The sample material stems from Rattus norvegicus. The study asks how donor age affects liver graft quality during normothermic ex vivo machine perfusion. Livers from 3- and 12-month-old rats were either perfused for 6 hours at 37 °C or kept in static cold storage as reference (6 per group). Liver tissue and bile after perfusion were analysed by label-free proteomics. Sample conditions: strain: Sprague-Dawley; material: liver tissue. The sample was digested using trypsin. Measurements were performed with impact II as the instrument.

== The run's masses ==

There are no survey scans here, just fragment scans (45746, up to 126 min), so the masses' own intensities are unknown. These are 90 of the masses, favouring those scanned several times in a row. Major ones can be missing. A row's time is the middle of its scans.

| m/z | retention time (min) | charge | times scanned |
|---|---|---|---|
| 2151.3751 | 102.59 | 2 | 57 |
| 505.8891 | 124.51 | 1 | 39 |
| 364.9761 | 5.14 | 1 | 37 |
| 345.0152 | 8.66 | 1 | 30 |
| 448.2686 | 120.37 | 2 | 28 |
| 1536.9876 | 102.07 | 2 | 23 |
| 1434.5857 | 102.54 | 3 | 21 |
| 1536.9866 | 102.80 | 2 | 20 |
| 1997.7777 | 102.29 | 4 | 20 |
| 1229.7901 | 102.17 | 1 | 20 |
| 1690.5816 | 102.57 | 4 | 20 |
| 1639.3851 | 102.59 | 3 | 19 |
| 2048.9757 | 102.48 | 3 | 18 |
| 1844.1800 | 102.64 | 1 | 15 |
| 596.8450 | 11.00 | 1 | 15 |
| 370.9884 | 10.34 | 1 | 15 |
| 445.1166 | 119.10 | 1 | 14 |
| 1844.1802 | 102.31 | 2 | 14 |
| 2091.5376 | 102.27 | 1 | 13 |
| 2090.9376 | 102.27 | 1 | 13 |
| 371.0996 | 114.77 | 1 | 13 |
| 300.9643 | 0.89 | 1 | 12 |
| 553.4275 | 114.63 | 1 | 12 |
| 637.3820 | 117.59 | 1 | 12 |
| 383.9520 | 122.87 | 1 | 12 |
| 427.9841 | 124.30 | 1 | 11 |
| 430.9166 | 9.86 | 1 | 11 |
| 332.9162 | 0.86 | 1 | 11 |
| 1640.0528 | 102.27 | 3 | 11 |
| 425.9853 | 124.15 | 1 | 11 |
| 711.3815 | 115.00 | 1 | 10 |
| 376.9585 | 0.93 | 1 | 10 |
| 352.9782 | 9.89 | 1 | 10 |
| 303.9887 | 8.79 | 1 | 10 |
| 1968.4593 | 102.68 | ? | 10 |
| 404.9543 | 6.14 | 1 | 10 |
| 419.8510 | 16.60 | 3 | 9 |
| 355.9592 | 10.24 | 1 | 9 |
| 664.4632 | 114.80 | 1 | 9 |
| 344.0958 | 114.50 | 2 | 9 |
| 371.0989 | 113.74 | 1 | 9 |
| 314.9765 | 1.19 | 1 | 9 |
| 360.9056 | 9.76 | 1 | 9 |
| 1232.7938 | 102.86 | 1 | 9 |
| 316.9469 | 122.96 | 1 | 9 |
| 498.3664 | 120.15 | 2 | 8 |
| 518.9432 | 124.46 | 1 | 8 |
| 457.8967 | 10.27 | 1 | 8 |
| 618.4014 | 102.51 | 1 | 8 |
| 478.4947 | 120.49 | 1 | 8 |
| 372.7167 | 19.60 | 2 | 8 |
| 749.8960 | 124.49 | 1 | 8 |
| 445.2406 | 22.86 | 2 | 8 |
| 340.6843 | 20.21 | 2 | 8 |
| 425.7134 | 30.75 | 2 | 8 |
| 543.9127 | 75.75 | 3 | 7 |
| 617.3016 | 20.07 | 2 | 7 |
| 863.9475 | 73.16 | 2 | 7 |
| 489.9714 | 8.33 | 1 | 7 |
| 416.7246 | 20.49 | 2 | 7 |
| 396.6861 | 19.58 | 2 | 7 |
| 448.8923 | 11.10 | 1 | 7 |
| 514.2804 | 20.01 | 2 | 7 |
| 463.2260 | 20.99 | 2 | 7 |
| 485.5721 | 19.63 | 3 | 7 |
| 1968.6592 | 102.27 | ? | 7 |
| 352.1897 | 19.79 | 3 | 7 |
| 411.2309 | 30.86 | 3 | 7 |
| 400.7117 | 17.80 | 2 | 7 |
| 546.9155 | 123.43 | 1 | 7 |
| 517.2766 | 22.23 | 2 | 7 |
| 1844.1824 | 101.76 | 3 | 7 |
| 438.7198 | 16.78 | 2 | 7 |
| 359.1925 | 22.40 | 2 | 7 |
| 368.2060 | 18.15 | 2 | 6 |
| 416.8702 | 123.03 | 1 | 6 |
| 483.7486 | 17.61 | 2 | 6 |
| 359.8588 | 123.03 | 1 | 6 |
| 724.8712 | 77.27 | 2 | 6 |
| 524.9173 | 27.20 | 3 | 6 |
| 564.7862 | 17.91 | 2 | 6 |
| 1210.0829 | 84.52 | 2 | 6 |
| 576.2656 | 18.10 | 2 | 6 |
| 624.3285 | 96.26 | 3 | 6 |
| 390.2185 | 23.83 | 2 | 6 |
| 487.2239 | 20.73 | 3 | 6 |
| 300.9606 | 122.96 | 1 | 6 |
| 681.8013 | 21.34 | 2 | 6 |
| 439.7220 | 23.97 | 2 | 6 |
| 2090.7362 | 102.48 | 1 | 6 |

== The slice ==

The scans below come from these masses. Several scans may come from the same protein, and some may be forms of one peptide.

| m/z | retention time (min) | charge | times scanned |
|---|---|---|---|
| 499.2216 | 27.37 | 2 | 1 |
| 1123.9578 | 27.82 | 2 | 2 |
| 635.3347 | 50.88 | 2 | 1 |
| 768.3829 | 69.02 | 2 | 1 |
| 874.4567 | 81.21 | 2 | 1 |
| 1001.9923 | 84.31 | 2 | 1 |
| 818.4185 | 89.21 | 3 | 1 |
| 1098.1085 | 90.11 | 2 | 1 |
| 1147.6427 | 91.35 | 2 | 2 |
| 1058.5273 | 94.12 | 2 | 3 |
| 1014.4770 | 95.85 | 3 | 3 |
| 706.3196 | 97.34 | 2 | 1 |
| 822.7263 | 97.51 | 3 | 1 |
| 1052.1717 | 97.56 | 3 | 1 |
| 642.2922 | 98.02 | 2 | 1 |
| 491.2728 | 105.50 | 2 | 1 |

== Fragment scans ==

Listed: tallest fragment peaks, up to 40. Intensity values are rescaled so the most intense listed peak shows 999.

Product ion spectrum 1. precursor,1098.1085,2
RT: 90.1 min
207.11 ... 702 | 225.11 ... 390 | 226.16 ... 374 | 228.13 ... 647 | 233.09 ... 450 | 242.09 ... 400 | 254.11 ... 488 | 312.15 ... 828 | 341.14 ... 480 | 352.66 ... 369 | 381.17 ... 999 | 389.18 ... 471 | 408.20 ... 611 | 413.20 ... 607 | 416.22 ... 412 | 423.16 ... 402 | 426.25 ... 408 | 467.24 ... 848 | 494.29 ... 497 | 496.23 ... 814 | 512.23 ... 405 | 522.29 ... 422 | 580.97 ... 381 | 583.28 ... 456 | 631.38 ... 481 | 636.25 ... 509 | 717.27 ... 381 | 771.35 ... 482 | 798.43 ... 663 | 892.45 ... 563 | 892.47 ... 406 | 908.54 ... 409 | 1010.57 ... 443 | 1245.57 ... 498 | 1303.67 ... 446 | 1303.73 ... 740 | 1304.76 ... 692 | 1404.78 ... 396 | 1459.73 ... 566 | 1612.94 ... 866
Shortlist:
1. SPSPVDPIVPVVPIGPPPAGFR: 0.55
2. other: 0.45
From: Pyruvate carboxylase, mitochondrial (Pc, P52873), if the peptide is right
Fragment matches:
254.11: b3-H2O
583.28: b6
798.43: y8
892.47: b9
1303.73: y13
1612.94: y16

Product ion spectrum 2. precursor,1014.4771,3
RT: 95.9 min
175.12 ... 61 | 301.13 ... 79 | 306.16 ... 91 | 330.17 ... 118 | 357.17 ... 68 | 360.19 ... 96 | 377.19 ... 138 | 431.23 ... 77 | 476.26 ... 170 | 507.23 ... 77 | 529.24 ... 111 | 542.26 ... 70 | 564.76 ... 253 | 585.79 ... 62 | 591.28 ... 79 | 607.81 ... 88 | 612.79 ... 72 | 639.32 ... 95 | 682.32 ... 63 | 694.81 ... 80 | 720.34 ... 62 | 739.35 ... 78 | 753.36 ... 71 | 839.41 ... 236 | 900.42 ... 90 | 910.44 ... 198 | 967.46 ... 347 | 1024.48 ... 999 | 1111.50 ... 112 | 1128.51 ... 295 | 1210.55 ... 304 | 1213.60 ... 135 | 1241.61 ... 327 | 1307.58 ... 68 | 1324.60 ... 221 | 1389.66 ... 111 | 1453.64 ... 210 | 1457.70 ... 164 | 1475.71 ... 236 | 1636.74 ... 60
Shortlist:
1. APYVAHNFNNLFSIENWGGATFDVAMR: 0.99
From: Pyruvate carboxylase, mitochondrial (Pc, P52873)
Fragment matches:
175.12: y1
301.13: int NW
306.16: y2
360.19: int PYV
377.19: y3
431.23: b4
476.26: y4
564.76: b10²⁺
591.28: y5
612.79: b11-NH3²⁺
639.32: b6
720.34: y6-H2O
753.36: b7
839.41: y7
900.42: b8
910.44: y8
967.46: y9
1024.48: y10
1111.50: b10-NH3
1128.51: b10
1210.55: y11
1213.60: a11
1241.61: b11
1307.58: y12-NH3
1324.60: y12
1453.64: y13
1457.70: b13-H2O
1475.71: b13
1636.74: y15-NH3

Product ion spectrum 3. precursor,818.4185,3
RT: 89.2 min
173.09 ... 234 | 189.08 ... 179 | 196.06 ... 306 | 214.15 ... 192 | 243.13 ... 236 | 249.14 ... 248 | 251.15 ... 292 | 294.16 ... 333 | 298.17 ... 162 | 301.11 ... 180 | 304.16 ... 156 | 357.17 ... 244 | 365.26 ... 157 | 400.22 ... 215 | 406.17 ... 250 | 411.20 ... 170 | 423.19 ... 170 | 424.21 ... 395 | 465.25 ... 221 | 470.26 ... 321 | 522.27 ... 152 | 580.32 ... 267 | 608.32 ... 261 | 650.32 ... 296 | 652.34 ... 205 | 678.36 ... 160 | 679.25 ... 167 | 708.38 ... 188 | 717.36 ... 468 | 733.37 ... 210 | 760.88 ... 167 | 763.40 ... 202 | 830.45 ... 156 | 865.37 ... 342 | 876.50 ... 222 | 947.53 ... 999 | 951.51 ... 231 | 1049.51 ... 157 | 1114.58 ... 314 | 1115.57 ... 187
Shortlist:
1. (+43.01)-HIEVQILGDQYGNILHLYER: 0.75
2. other: 0.25
From: Pyruvate carboxylase, mitochondrial (Pc, P52873), if the peptide is right
Fragment matches:
294.16: b2
301.11: int GDQ
304.16: y2
357.17: int EVQ
423.19: b3
470.26: int IEVQ
522.27: b4
580.32: y4
650.32: b5
717.36: y5
760.88: y12²⁺
763.40: b6
830.45: y6
876.50: b7
1114.58: y9

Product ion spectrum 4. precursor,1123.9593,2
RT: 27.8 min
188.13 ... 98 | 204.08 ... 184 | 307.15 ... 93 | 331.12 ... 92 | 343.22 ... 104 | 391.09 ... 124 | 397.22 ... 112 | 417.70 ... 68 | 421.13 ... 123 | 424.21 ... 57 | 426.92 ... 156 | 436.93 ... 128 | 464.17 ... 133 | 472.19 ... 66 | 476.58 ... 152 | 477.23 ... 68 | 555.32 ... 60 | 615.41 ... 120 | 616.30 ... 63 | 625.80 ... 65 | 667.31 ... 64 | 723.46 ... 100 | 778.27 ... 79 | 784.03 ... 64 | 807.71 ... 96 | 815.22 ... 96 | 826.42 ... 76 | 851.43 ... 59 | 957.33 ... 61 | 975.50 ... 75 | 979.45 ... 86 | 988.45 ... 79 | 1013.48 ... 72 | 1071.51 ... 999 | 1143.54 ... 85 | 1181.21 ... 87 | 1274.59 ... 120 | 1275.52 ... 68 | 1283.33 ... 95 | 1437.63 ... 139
Shortlist: no reliable match

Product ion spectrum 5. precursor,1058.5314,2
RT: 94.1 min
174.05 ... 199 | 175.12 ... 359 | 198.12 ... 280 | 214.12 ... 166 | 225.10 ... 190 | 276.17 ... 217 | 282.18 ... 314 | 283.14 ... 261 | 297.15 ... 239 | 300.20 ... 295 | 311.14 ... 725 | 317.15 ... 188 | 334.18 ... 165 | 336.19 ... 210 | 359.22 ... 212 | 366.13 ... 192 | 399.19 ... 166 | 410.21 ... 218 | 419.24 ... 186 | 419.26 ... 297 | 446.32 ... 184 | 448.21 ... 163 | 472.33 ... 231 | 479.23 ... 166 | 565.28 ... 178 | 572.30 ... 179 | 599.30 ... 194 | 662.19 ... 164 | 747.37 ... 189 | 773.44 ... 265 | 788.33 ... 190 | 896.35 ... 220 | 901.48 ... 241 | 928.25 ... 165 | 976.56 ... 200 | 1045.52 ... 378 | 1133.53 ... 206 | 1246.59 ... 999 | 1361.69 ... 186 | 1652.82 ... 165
Shortlist:
1. LSVFYFLNSGSEANDLALR: 0.90
From: 5-phosphohydroxy-L-lysine phospho-lyase (Phykpl, A0A8J8XD81)
Fragment matches:
175.12: y1
282.18: b3-H2O
300.20: b3
334.18: int SVF
410.21: int VFY
472.33: y4
901.48: y8
1045.52: y10
1246.59: y12
1652.82: y15-NH3

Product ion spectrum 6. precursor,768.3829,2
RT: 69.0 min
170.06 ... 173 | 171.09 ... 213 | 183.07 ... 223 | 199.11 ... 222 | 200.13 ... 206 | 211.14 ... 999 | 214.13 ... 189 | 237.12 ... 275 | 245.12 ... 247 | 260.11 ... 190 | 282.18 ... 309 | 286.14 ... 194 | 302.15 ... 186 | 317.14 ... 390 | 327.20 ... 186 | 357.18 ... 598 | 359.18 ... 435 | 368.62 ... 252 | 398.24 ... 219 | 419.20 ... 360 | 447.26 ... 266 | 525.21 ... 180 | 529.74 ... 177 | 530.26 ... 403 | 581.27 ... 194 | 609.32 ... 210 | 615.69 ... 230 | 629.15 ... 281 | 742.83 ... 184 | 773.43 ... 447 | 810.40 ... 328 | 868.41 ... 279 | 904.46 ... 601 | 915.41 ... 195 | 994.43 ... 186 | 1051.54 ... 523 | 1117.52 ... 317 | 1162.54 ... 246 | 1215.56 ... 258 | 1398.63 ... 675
Shortlist:
1. GDLAQFMVQNGLSR: 0.80
2. other: 0.20
From: Pyruvate carboxylase, mitochondrial (Pc, P52873), if the peptide is right
Fragment matches:
245.12: y2-NH3
286.14: b3
357.18: b4
773.43: y7
904.46: y8
1051.54: y9

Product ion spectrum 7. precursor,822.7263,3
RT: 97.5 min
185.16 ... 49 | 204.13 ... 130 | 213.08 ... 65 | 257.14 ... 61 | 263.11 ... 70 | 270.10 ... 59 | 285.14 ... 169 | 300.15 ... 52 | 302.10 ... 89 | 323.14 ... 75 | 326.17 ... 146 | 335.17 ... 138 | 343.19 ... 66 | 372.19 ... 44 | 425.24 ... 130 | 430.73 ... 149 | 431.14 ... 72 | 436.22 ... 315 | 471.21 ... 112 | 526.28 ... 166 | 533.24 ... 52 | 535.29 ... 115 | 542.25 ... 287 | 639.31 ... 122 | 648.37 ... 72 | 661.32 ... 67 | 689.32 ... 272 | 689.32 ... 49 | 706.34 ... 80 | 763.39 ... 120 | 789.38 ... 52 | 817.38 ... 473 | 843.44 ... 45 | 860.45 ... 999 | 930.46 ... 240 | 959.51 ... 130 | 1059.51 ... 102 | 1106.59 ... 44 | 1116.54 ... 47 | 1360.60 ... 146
Shortlist:
1. HFWAFQLEGEDFVPDIVTMGK: 0.99
From: 5-phosphohydroxy-L-lysine phospho-lyase (Phykpl, A0A8J8XD81)
Fragment matches:
204.13: y2
213.08: int PD
257.14: a2
285.14: b2
300.15: int LEG
302.10: int GED
326.17: int PDI
335.17: y3
425.24: int VPDI
430.73: y8²⁺
431.14: int EGED
436.22: y4
471.21: b3
526.28: int PDIVT
535.29: y5
542.25: b4
648.37: y6
661.32: a5
689.32: b5
763.39: y7
789.38: a6
817.38: b6
843.44: y8-NH3
860.45: y8
930.46: b7
959.51: y9
1059.51: b8
1106.59: y10
1116.54: b9
1360.60: b11

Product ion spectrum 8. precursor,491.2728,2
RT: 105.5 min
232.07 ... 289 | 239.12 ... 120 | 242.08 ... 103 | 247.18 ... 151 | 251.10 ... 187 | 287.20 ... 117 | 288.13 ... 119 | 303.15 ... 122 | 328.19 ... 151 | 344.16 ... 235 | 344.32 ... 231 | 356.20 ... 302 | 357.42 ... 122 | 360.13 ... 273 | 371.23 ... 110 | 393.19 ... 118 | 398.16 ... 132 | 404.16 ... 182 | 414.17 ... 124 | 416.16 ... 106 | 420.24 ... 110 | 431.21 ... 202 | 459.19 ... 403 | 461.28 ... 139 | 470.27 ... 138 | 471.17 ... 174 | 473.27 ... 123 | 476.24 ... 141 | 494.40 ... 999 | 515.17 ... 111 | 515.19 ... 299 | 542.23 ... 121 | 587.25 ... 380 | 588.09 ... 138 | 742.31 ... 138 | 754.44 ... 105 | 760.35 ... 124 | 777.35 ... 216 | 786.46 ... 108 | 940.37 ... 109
Shortlist: none found

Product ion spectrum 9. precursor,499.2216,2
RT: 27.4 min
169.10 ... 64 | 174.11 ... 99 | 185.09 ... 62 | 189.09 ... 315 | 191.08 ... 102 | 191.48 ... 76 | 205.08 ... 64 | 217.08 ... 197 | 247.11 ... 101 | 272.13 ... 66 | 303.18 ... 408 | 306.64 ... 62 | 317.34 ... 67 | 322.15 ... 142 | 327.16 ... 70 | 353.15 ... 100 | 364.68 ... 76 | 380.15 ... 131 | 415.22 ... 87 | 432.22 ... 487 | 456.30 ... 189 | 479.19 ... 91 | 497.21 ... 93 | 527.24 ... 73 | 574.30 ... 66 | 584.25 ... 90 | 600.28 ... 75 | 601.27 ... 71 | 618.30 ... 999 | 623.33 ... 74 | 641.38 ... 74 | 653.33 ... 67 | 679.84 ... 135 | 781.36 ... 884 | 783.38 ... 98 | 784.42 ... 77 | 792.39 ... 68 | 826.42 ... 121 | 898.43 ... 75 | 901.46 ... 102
Shortlist:
1. SEYWEGAR: 0.98
From: Pyruvate carboxylase, mitochondrial (Pc, P52873)
Fragment matches:
189.09: a2
217.08: b2
303.18: y3
380.15: b3
432.22: y4
479.19: int EYW
600.28: y5-H2O
601.27: y5-NH3
618.30: y5
781.36: y6

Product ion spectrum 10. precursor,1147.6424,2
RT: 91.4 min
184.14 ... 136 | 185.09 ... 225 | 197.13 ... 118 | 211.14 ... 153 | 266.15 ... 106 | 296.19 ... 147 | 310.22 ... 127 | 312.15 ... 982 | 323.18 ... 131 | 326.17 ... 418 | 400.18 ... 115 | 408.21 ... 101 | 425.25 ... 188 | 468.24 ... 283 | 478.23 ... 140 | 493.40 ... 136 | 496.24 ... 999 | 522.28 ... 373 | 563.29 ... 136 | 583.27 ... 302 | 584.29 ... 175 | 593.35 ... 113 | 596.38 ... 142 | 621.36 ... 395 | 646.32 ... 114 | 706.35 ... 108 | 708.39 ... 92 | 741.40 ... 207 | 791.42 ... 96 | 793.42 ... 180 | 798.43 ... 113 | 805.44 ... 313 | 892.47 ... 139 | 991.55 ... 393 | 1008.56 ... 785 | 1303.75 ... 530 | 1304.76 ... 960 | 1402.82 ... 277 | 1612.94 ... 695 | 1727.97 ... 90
Shortlist:
1. VSPSPVDPIVPVVPIGPPPAGFR: 0.90
From: Pyruvate carboxylase, mitochondrial (Pc, P52873)
Fragment matches:
266.15: b3-H2O
296.19: int VPV
312.15: int PVD
326.17: int DPI
468.24: b5
496.24: int PSPVD
621.36: int PVDPIV
741.40: y7
798.43: y8
892.47: b9
991.55: b10
1008.56: y10
1303.75: y13
1402.82: y14
1612.94: y16
1727.97: y17

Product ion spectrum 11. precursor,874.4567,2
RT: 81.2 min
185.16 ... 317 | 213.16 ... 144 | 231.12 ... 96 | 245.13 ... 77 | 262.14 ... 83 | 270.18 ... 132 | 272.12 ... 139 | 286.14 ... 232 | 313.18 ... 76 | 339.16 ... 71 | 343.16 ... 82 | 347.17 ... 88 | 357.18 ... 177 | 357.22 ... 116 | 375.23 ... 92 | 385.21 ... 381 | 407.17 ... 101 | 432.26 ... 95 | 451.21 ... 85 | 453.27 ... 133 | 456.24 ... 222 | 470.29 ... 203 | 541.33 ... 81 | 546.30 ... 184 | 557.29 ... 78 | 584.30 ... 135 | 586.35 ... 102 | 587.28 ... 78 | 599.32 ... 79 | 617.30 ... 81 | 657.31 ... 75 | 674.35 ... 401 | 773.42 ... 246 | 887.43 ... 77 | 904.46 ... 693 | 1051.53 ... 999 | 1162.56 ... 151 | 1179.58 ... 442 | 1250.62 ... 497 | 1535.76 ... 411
Shortlist:
1. IVGDLAQFMVQNGLSR: 0.99
From: Pyruvate carboxylase, mitochondrial (Pc, P52873)
Fragment matches:
185.16: a2
213.16: b2
231.12: int MV
245.13: y2-NH3
270.18: b3
272.12: int VGD
313.18: int LAQ
347.17: int AQF
357.18: int GDLA
357.22: y3-H2O
375.23: y3
385.21: b4
407.17: int QFM
546.30: y5
617.30: y11-NH3²⁺
674.35: y6
773.42: y7
887.43: y8-NH3
904.46: y8
1051.53: y9
1162.56: y10-NH3
1179.58: y10
1250.62: y11
1535.76: y14

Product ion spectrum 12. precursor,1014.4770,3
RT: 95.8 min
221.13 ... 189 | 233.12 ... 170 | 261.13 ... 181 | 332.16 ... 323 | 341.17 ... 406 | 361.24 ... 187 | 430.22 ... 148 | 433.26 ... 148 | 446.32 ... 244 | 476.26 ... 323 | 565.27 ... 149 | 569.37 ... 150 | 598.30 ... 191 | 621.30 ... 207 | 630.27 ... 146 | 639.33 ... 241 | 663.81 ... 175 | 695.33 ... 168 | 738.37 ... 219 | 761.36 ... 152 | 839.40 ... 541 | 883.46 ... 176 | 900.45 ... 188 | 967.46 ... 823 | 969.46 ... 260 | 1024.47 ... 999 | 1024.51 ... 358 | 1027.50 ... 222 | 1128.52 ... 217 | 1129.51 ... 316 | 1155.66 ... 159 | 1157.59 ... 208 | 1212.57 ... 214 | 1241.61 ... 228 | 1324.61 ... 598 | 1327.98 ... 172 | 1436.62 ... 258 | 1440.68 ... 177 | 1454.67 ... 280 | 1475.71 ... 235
Same precursor as scan 2 and at about the same time. Shared peaks include that scan's b10, b11, b13, y4, y7, y9, y10 and y12.
Shortlist:
1. APYVAHNFNNLFSIENWGGATFDVAMR: 0.90
From: Pyruvate carboxylase, mitochondrial (Pc, P52873)
Fragment matches:
332.16: b3
476.26: y4
621.30: b11²⁺
639.33: b6
738.37: y6
839.40: y7
900.45: b8
967.46: y9
1024.47: y10
1128.52: b10
1241.61: b11
1324.61: y12
1436.62: y13-NH3
1475.71: b13

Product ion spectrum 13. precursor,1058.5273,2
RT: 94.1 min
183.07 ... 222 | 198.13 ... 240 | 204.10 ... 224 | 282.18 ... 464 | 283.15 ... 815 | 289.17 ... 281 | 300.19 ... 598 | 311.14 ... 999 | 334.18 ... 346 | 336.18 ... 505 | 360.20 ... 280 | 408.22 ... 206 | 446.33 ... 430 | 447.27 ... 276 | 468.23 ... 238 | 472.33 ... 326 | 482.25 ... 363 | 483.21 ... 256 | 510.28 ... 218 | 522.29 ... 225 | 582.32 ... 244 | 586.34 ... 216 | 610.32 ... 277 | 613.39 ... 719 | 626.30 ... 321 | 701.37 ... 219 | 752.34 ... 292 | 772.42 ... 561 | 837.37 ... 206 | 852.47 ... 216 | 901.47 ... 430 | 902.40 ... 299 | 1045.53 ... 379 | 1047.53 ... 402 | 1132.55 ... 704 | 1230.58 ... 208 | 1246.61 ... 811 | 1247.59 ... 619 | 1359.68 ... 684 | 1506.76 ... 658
The same precursor as scan 5 and at about the same time. The peaks in common include scan 5's b3, y4, y8, y10 and y12.
Shortlist:
1. LSVFYFLNSGSEANDLALR: 0.90
From: 5-phosphohydroxy-L-lysine phospho-lyase (Phykpl, A0A8J8XD81)
Fragment matches:
282.18: b3-H2O
300.19: b3
334.18: int SVF
447.27: b4
472.33: y4
610.32: b5
772.42: y7
852.47: b7-H2O
901.47: y8
1045.53: y10
1132.55: y11
1246.61: y12
1359.68: y13
1506.76: y14

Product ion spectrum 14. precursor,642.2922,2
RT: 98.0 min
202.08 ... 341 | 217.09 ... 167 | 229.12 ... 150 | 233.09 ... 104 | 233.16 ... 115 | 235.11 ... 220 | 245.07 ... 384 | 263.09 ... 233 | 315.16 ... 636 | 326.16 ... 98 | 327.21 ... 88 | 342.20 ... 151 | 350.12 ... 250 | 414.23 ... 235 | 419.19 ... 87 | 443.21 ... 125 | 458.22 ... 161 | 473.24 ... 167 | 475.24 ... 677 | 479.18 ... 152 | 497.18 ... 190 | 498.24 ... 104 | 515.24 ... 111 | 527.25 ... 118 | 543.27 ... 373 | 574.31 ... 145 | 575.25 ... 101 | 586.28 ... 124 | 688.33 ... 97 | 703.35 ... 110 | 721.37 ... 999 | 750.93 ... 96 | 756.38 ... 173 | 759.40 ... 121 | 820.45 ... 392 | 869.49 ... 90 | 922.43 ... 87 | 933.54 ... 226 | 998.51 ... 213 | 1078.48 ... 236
Shortlist:
1. SNLVEMIFSED: 0.99
From: Thioredoxin domain-containing protein 17 (Txndc17, B0K010)
Fragment matches:
202.08: b2
245.07: y2-H2O
263.09: y2
315.16: b3
342.20: int LVE
350.12: y3
414.23: b4
473.24: int LVEM
479.18: y4-H2O
497.18: y4
543.27: b5

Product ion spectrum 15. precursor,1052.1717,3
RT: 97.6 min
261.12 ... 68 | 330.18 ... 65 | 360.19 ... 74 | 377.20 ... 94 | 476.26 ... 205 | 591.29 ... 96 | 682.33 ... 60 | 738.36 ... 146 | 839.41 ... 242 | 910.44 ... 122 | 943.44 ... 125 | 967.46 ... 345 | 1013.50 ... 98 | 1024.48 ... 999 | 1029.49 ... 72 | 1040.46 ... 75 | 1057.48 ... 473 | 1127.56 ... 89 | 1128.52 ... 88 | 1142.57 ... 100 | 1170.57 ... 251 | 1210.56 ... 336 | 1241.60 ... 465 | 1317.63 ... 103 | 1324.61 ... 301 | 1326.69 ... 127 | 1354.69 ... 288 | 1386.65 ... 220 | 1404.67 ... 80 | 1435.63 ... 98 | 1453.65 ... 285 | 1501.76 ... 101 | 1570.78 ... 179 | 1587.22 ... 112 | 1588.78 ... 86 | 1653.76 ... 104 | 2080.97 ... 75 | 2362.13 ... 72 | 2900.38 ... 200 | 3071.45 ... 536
Against scan 2, this peptide measures about 113.08 Da heavier. Shared peaks include that scan's y5, y7, y8, y9, y10, y11, y12 and y13. Moved by the same mass: that scan's b10 to 1241.60 (b11 here), b11 to 1354.69 (b12 here), b13 to 1588.78 (b14 here).
Shortlist:
1. IAPYVAHNFNNLFSIENWGGATFDVAMR: 0.99
From: Pyruvate carboxylase, mitochondrial (Pc, P52873)
Fragment matches:
261.12: int PY
360.19: int PYV
377.20: y3
476.26: y4
591.29: y5
682.33: int PYVAHN
738.36: y6
839.41: y7
910.44: y8
967.46: y9
1024.48: y10
1127.56: b10
1210.56: y11
1241.60: b11
1324.61: y12
1326.69: a12
1354.69: b12
1435.63: y13-H2O
1453.65: y13
1501.76: b13
1570.78: b14-H2O
1588.78: b14
1653.76: y15

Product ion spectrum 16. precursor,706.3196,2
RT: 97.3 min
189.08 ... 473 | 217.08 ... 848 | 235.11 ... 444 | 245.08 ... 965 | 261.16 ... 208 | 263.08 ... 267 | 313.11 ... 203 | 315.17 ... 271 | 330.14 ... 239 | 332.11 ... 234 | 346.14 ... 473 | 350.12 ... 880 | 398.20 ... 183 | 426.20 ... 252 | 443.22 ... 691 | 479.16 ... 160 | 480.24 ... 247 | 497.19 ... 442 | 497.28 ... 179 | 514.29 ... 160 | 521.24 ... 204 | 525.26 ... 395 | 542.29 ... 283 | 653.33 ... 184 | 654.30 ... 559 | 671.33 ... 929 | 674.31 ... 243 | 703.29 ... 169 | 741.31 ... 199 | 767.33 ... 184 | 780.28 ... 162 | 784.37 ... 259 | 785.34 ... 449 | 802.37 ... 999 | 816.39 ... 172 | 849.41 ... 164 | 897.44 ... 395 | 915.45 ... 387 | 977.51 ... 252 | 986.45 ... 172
Against scan 14, this peptide measures about 128.05 Da heavier. Recurring here: that scan's y2, y3 and y4. Moved by the same mass: scan 14's b2 to 330.14 (b3 here), b3 to 443.22 (b4 here), b4 to 542.29 (b5 here), b5 to 671.33 (b6 here).
Shortlist:
1. QSNLVEMIFSED: 0.99
From: Thioredoxin domain-containing protein 17 (Txndc17, B0K010)
Fragment matches:
189.08: int SE-CO
217.08: int SE
235.11: int FS
245.08: y2-H2O
263.08: y2
313.11: b3-NH3
315.17: int SNL
330.14: b3
332.11: y3-H2O
350.12: y3
426.20: b4-NH3
443.22: b4
497.19: y4
514.29: a5
521.24: int EMIF
525.26: b5-NH3
542.29: b5
653.33: b6-H2O
654.30: b6-NH3
671.33: b6
741.31: y6
784.37: b7-H2O
785.34: b7-NH3
802.37: b7
897.44: b8-H2O
915.45: b8

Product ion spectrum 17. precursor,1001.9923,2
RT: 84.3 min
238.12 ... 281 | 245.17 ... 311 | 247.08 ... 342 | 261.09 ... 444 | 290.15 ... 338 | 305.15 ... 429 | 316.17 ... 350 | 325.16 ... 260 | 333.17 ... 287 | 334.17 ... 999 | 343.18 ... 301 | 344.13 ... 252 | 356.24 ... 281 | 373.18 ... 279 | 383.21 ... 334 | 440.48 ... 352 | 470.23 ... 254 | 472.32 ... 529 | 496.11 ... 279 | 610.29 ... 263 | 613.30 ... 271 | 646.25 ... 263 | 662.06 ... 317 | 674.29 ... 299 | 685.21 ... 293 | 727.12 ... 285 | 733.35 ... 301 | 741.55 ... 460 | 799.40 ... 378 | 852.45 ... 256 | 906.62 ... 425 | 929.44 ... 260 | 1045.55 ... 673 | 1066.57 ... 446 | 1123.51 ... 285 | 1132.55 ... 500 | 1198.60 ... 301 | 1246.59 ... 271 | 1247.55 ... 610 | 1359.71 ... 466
Compared with scan 13, this peptide measures about 113.07 Da lighter. Shared peaks include that scan's y4, y11 and y12.
Shortlist:
1. SVFYFLNSGSEANDLALR: 0.75
2. other: 0.25
From: 5-phosphohydroxy-L-lysine phospho-lyase (Phykpl, A0A8J8XD81), if the peptide is right
Fragment matches:
316.17: b3-H2O
334.17: b3
472.32: y4
1132.55: y11
1246.59: y12

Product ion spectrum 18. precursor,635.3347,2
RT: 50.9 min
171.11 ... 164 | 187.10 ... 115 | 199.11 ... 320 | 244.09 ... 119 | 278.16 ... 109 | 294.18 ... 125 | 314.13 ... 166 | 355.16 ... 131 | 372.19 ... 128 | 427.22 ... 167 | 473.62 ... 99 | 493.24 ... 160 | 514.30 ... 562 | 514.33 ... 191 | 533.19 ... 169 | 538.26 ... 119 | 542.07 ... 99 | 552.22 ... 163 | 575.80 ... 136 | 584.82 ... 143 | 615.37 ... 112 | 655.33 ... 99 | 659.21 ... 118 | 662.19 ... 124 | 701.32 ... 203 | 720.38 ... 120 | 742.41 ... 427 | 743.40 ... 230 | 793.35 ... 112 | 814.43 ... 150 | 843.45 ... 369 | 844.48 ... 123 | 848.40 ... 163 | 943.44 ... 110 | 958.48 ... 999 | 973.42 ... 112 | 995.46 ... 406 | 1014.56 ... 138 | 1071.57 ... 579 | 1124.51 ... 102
Shortlist:
1. TPLDTEVPLER: 0.99
From: Pyruvate carboxylase, mitochondrial (Pc, P52873)
Fragment matches:
171.11: a2
199.11: b2
294.18: b3-H2O
427.22: b4
514.30: y4
575.80: y10-H2O²⁺
584.82: y10²⁺
655.33: int PLDTEV
742.41: y6
843.45: y7
958.48: y8
1071.57: y9

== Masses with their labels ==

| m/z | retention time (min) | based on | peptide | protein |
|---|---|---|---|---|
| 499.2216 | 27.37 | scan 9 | SEYWEGAR | Pc |
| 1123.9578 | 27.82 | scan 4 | unknown | - |
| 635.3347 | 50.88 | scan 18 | TPLDTEVPLER | Pc |
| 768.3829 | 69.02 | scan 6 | GDLAQFMVQNGLSR (uncertain) | Pc, if the peptide is right |
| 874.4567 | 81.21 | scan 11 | IVGDLAQFMVQNGLSR | Pc |
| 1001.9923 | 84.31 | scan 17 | SVFYFLNSGSEANDLALR (uncertain) | Phykpl, if the peptide is right |
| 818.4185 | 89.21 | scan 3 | (+43.01)-HIEVQILGDQYGNILHLYER (uncertain) | Pc, if the peptide is right |
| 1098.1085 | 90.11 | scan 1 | SPSPVDPIVPVVPIGPPPAGFR (uncertain) | Pc, if the peptide is right |
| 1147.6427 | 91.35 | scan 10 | VSPSPVDPIVPVVPIGPPPAGFR | Pc |
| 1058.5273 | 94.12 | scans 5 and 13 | LSVFYFLNSGSEANDLALR | Phykpl |
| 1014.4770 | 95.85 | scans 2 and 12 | APYVAHNFNNLFSIENWGGATFDVAMR | Pc |
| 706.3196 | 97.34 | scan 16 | QSNLVEMIFSED | Txndc17 |
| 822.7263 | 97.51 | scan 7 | HFWAFQLEGEDFVPDIVTMGK | Phykpl |
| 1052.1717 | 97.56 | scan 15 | IAPYVAHNFNNLFSIENWGGATFDVAMR | Pc |
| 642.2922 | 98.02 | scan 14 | SNLVEMIFSED | Txndc17 |
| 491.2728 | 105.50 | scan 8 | unknown | - |

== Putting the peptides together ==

- Scans 2, 9, 10, 11, 12, 15 and 18: 6 peptides of Pyruvate carboxylase, mitochondrial (Pc, P52873). These scans cover residues 520-542, 590-617, 820-830, 835-842 and 913-928 of its 1178 residues. Scans 1, 3 and 6 may belong here too.
- Scans 5, 7 and 13: 2 peptides of 5-phosphohydroxy-L-lysine phospho-lyase (Phykpl, A0A8J8XD81). These scans cover residues 104-122 and 258-278 of its 481 residues. Scan 17 may belong here too.
- Scans 14 and 16: 2 peptides of Thioredoxin domain-containing protein 17 (Txndc17, B0K010). These scans cover residues 112-123 of its 123 residues.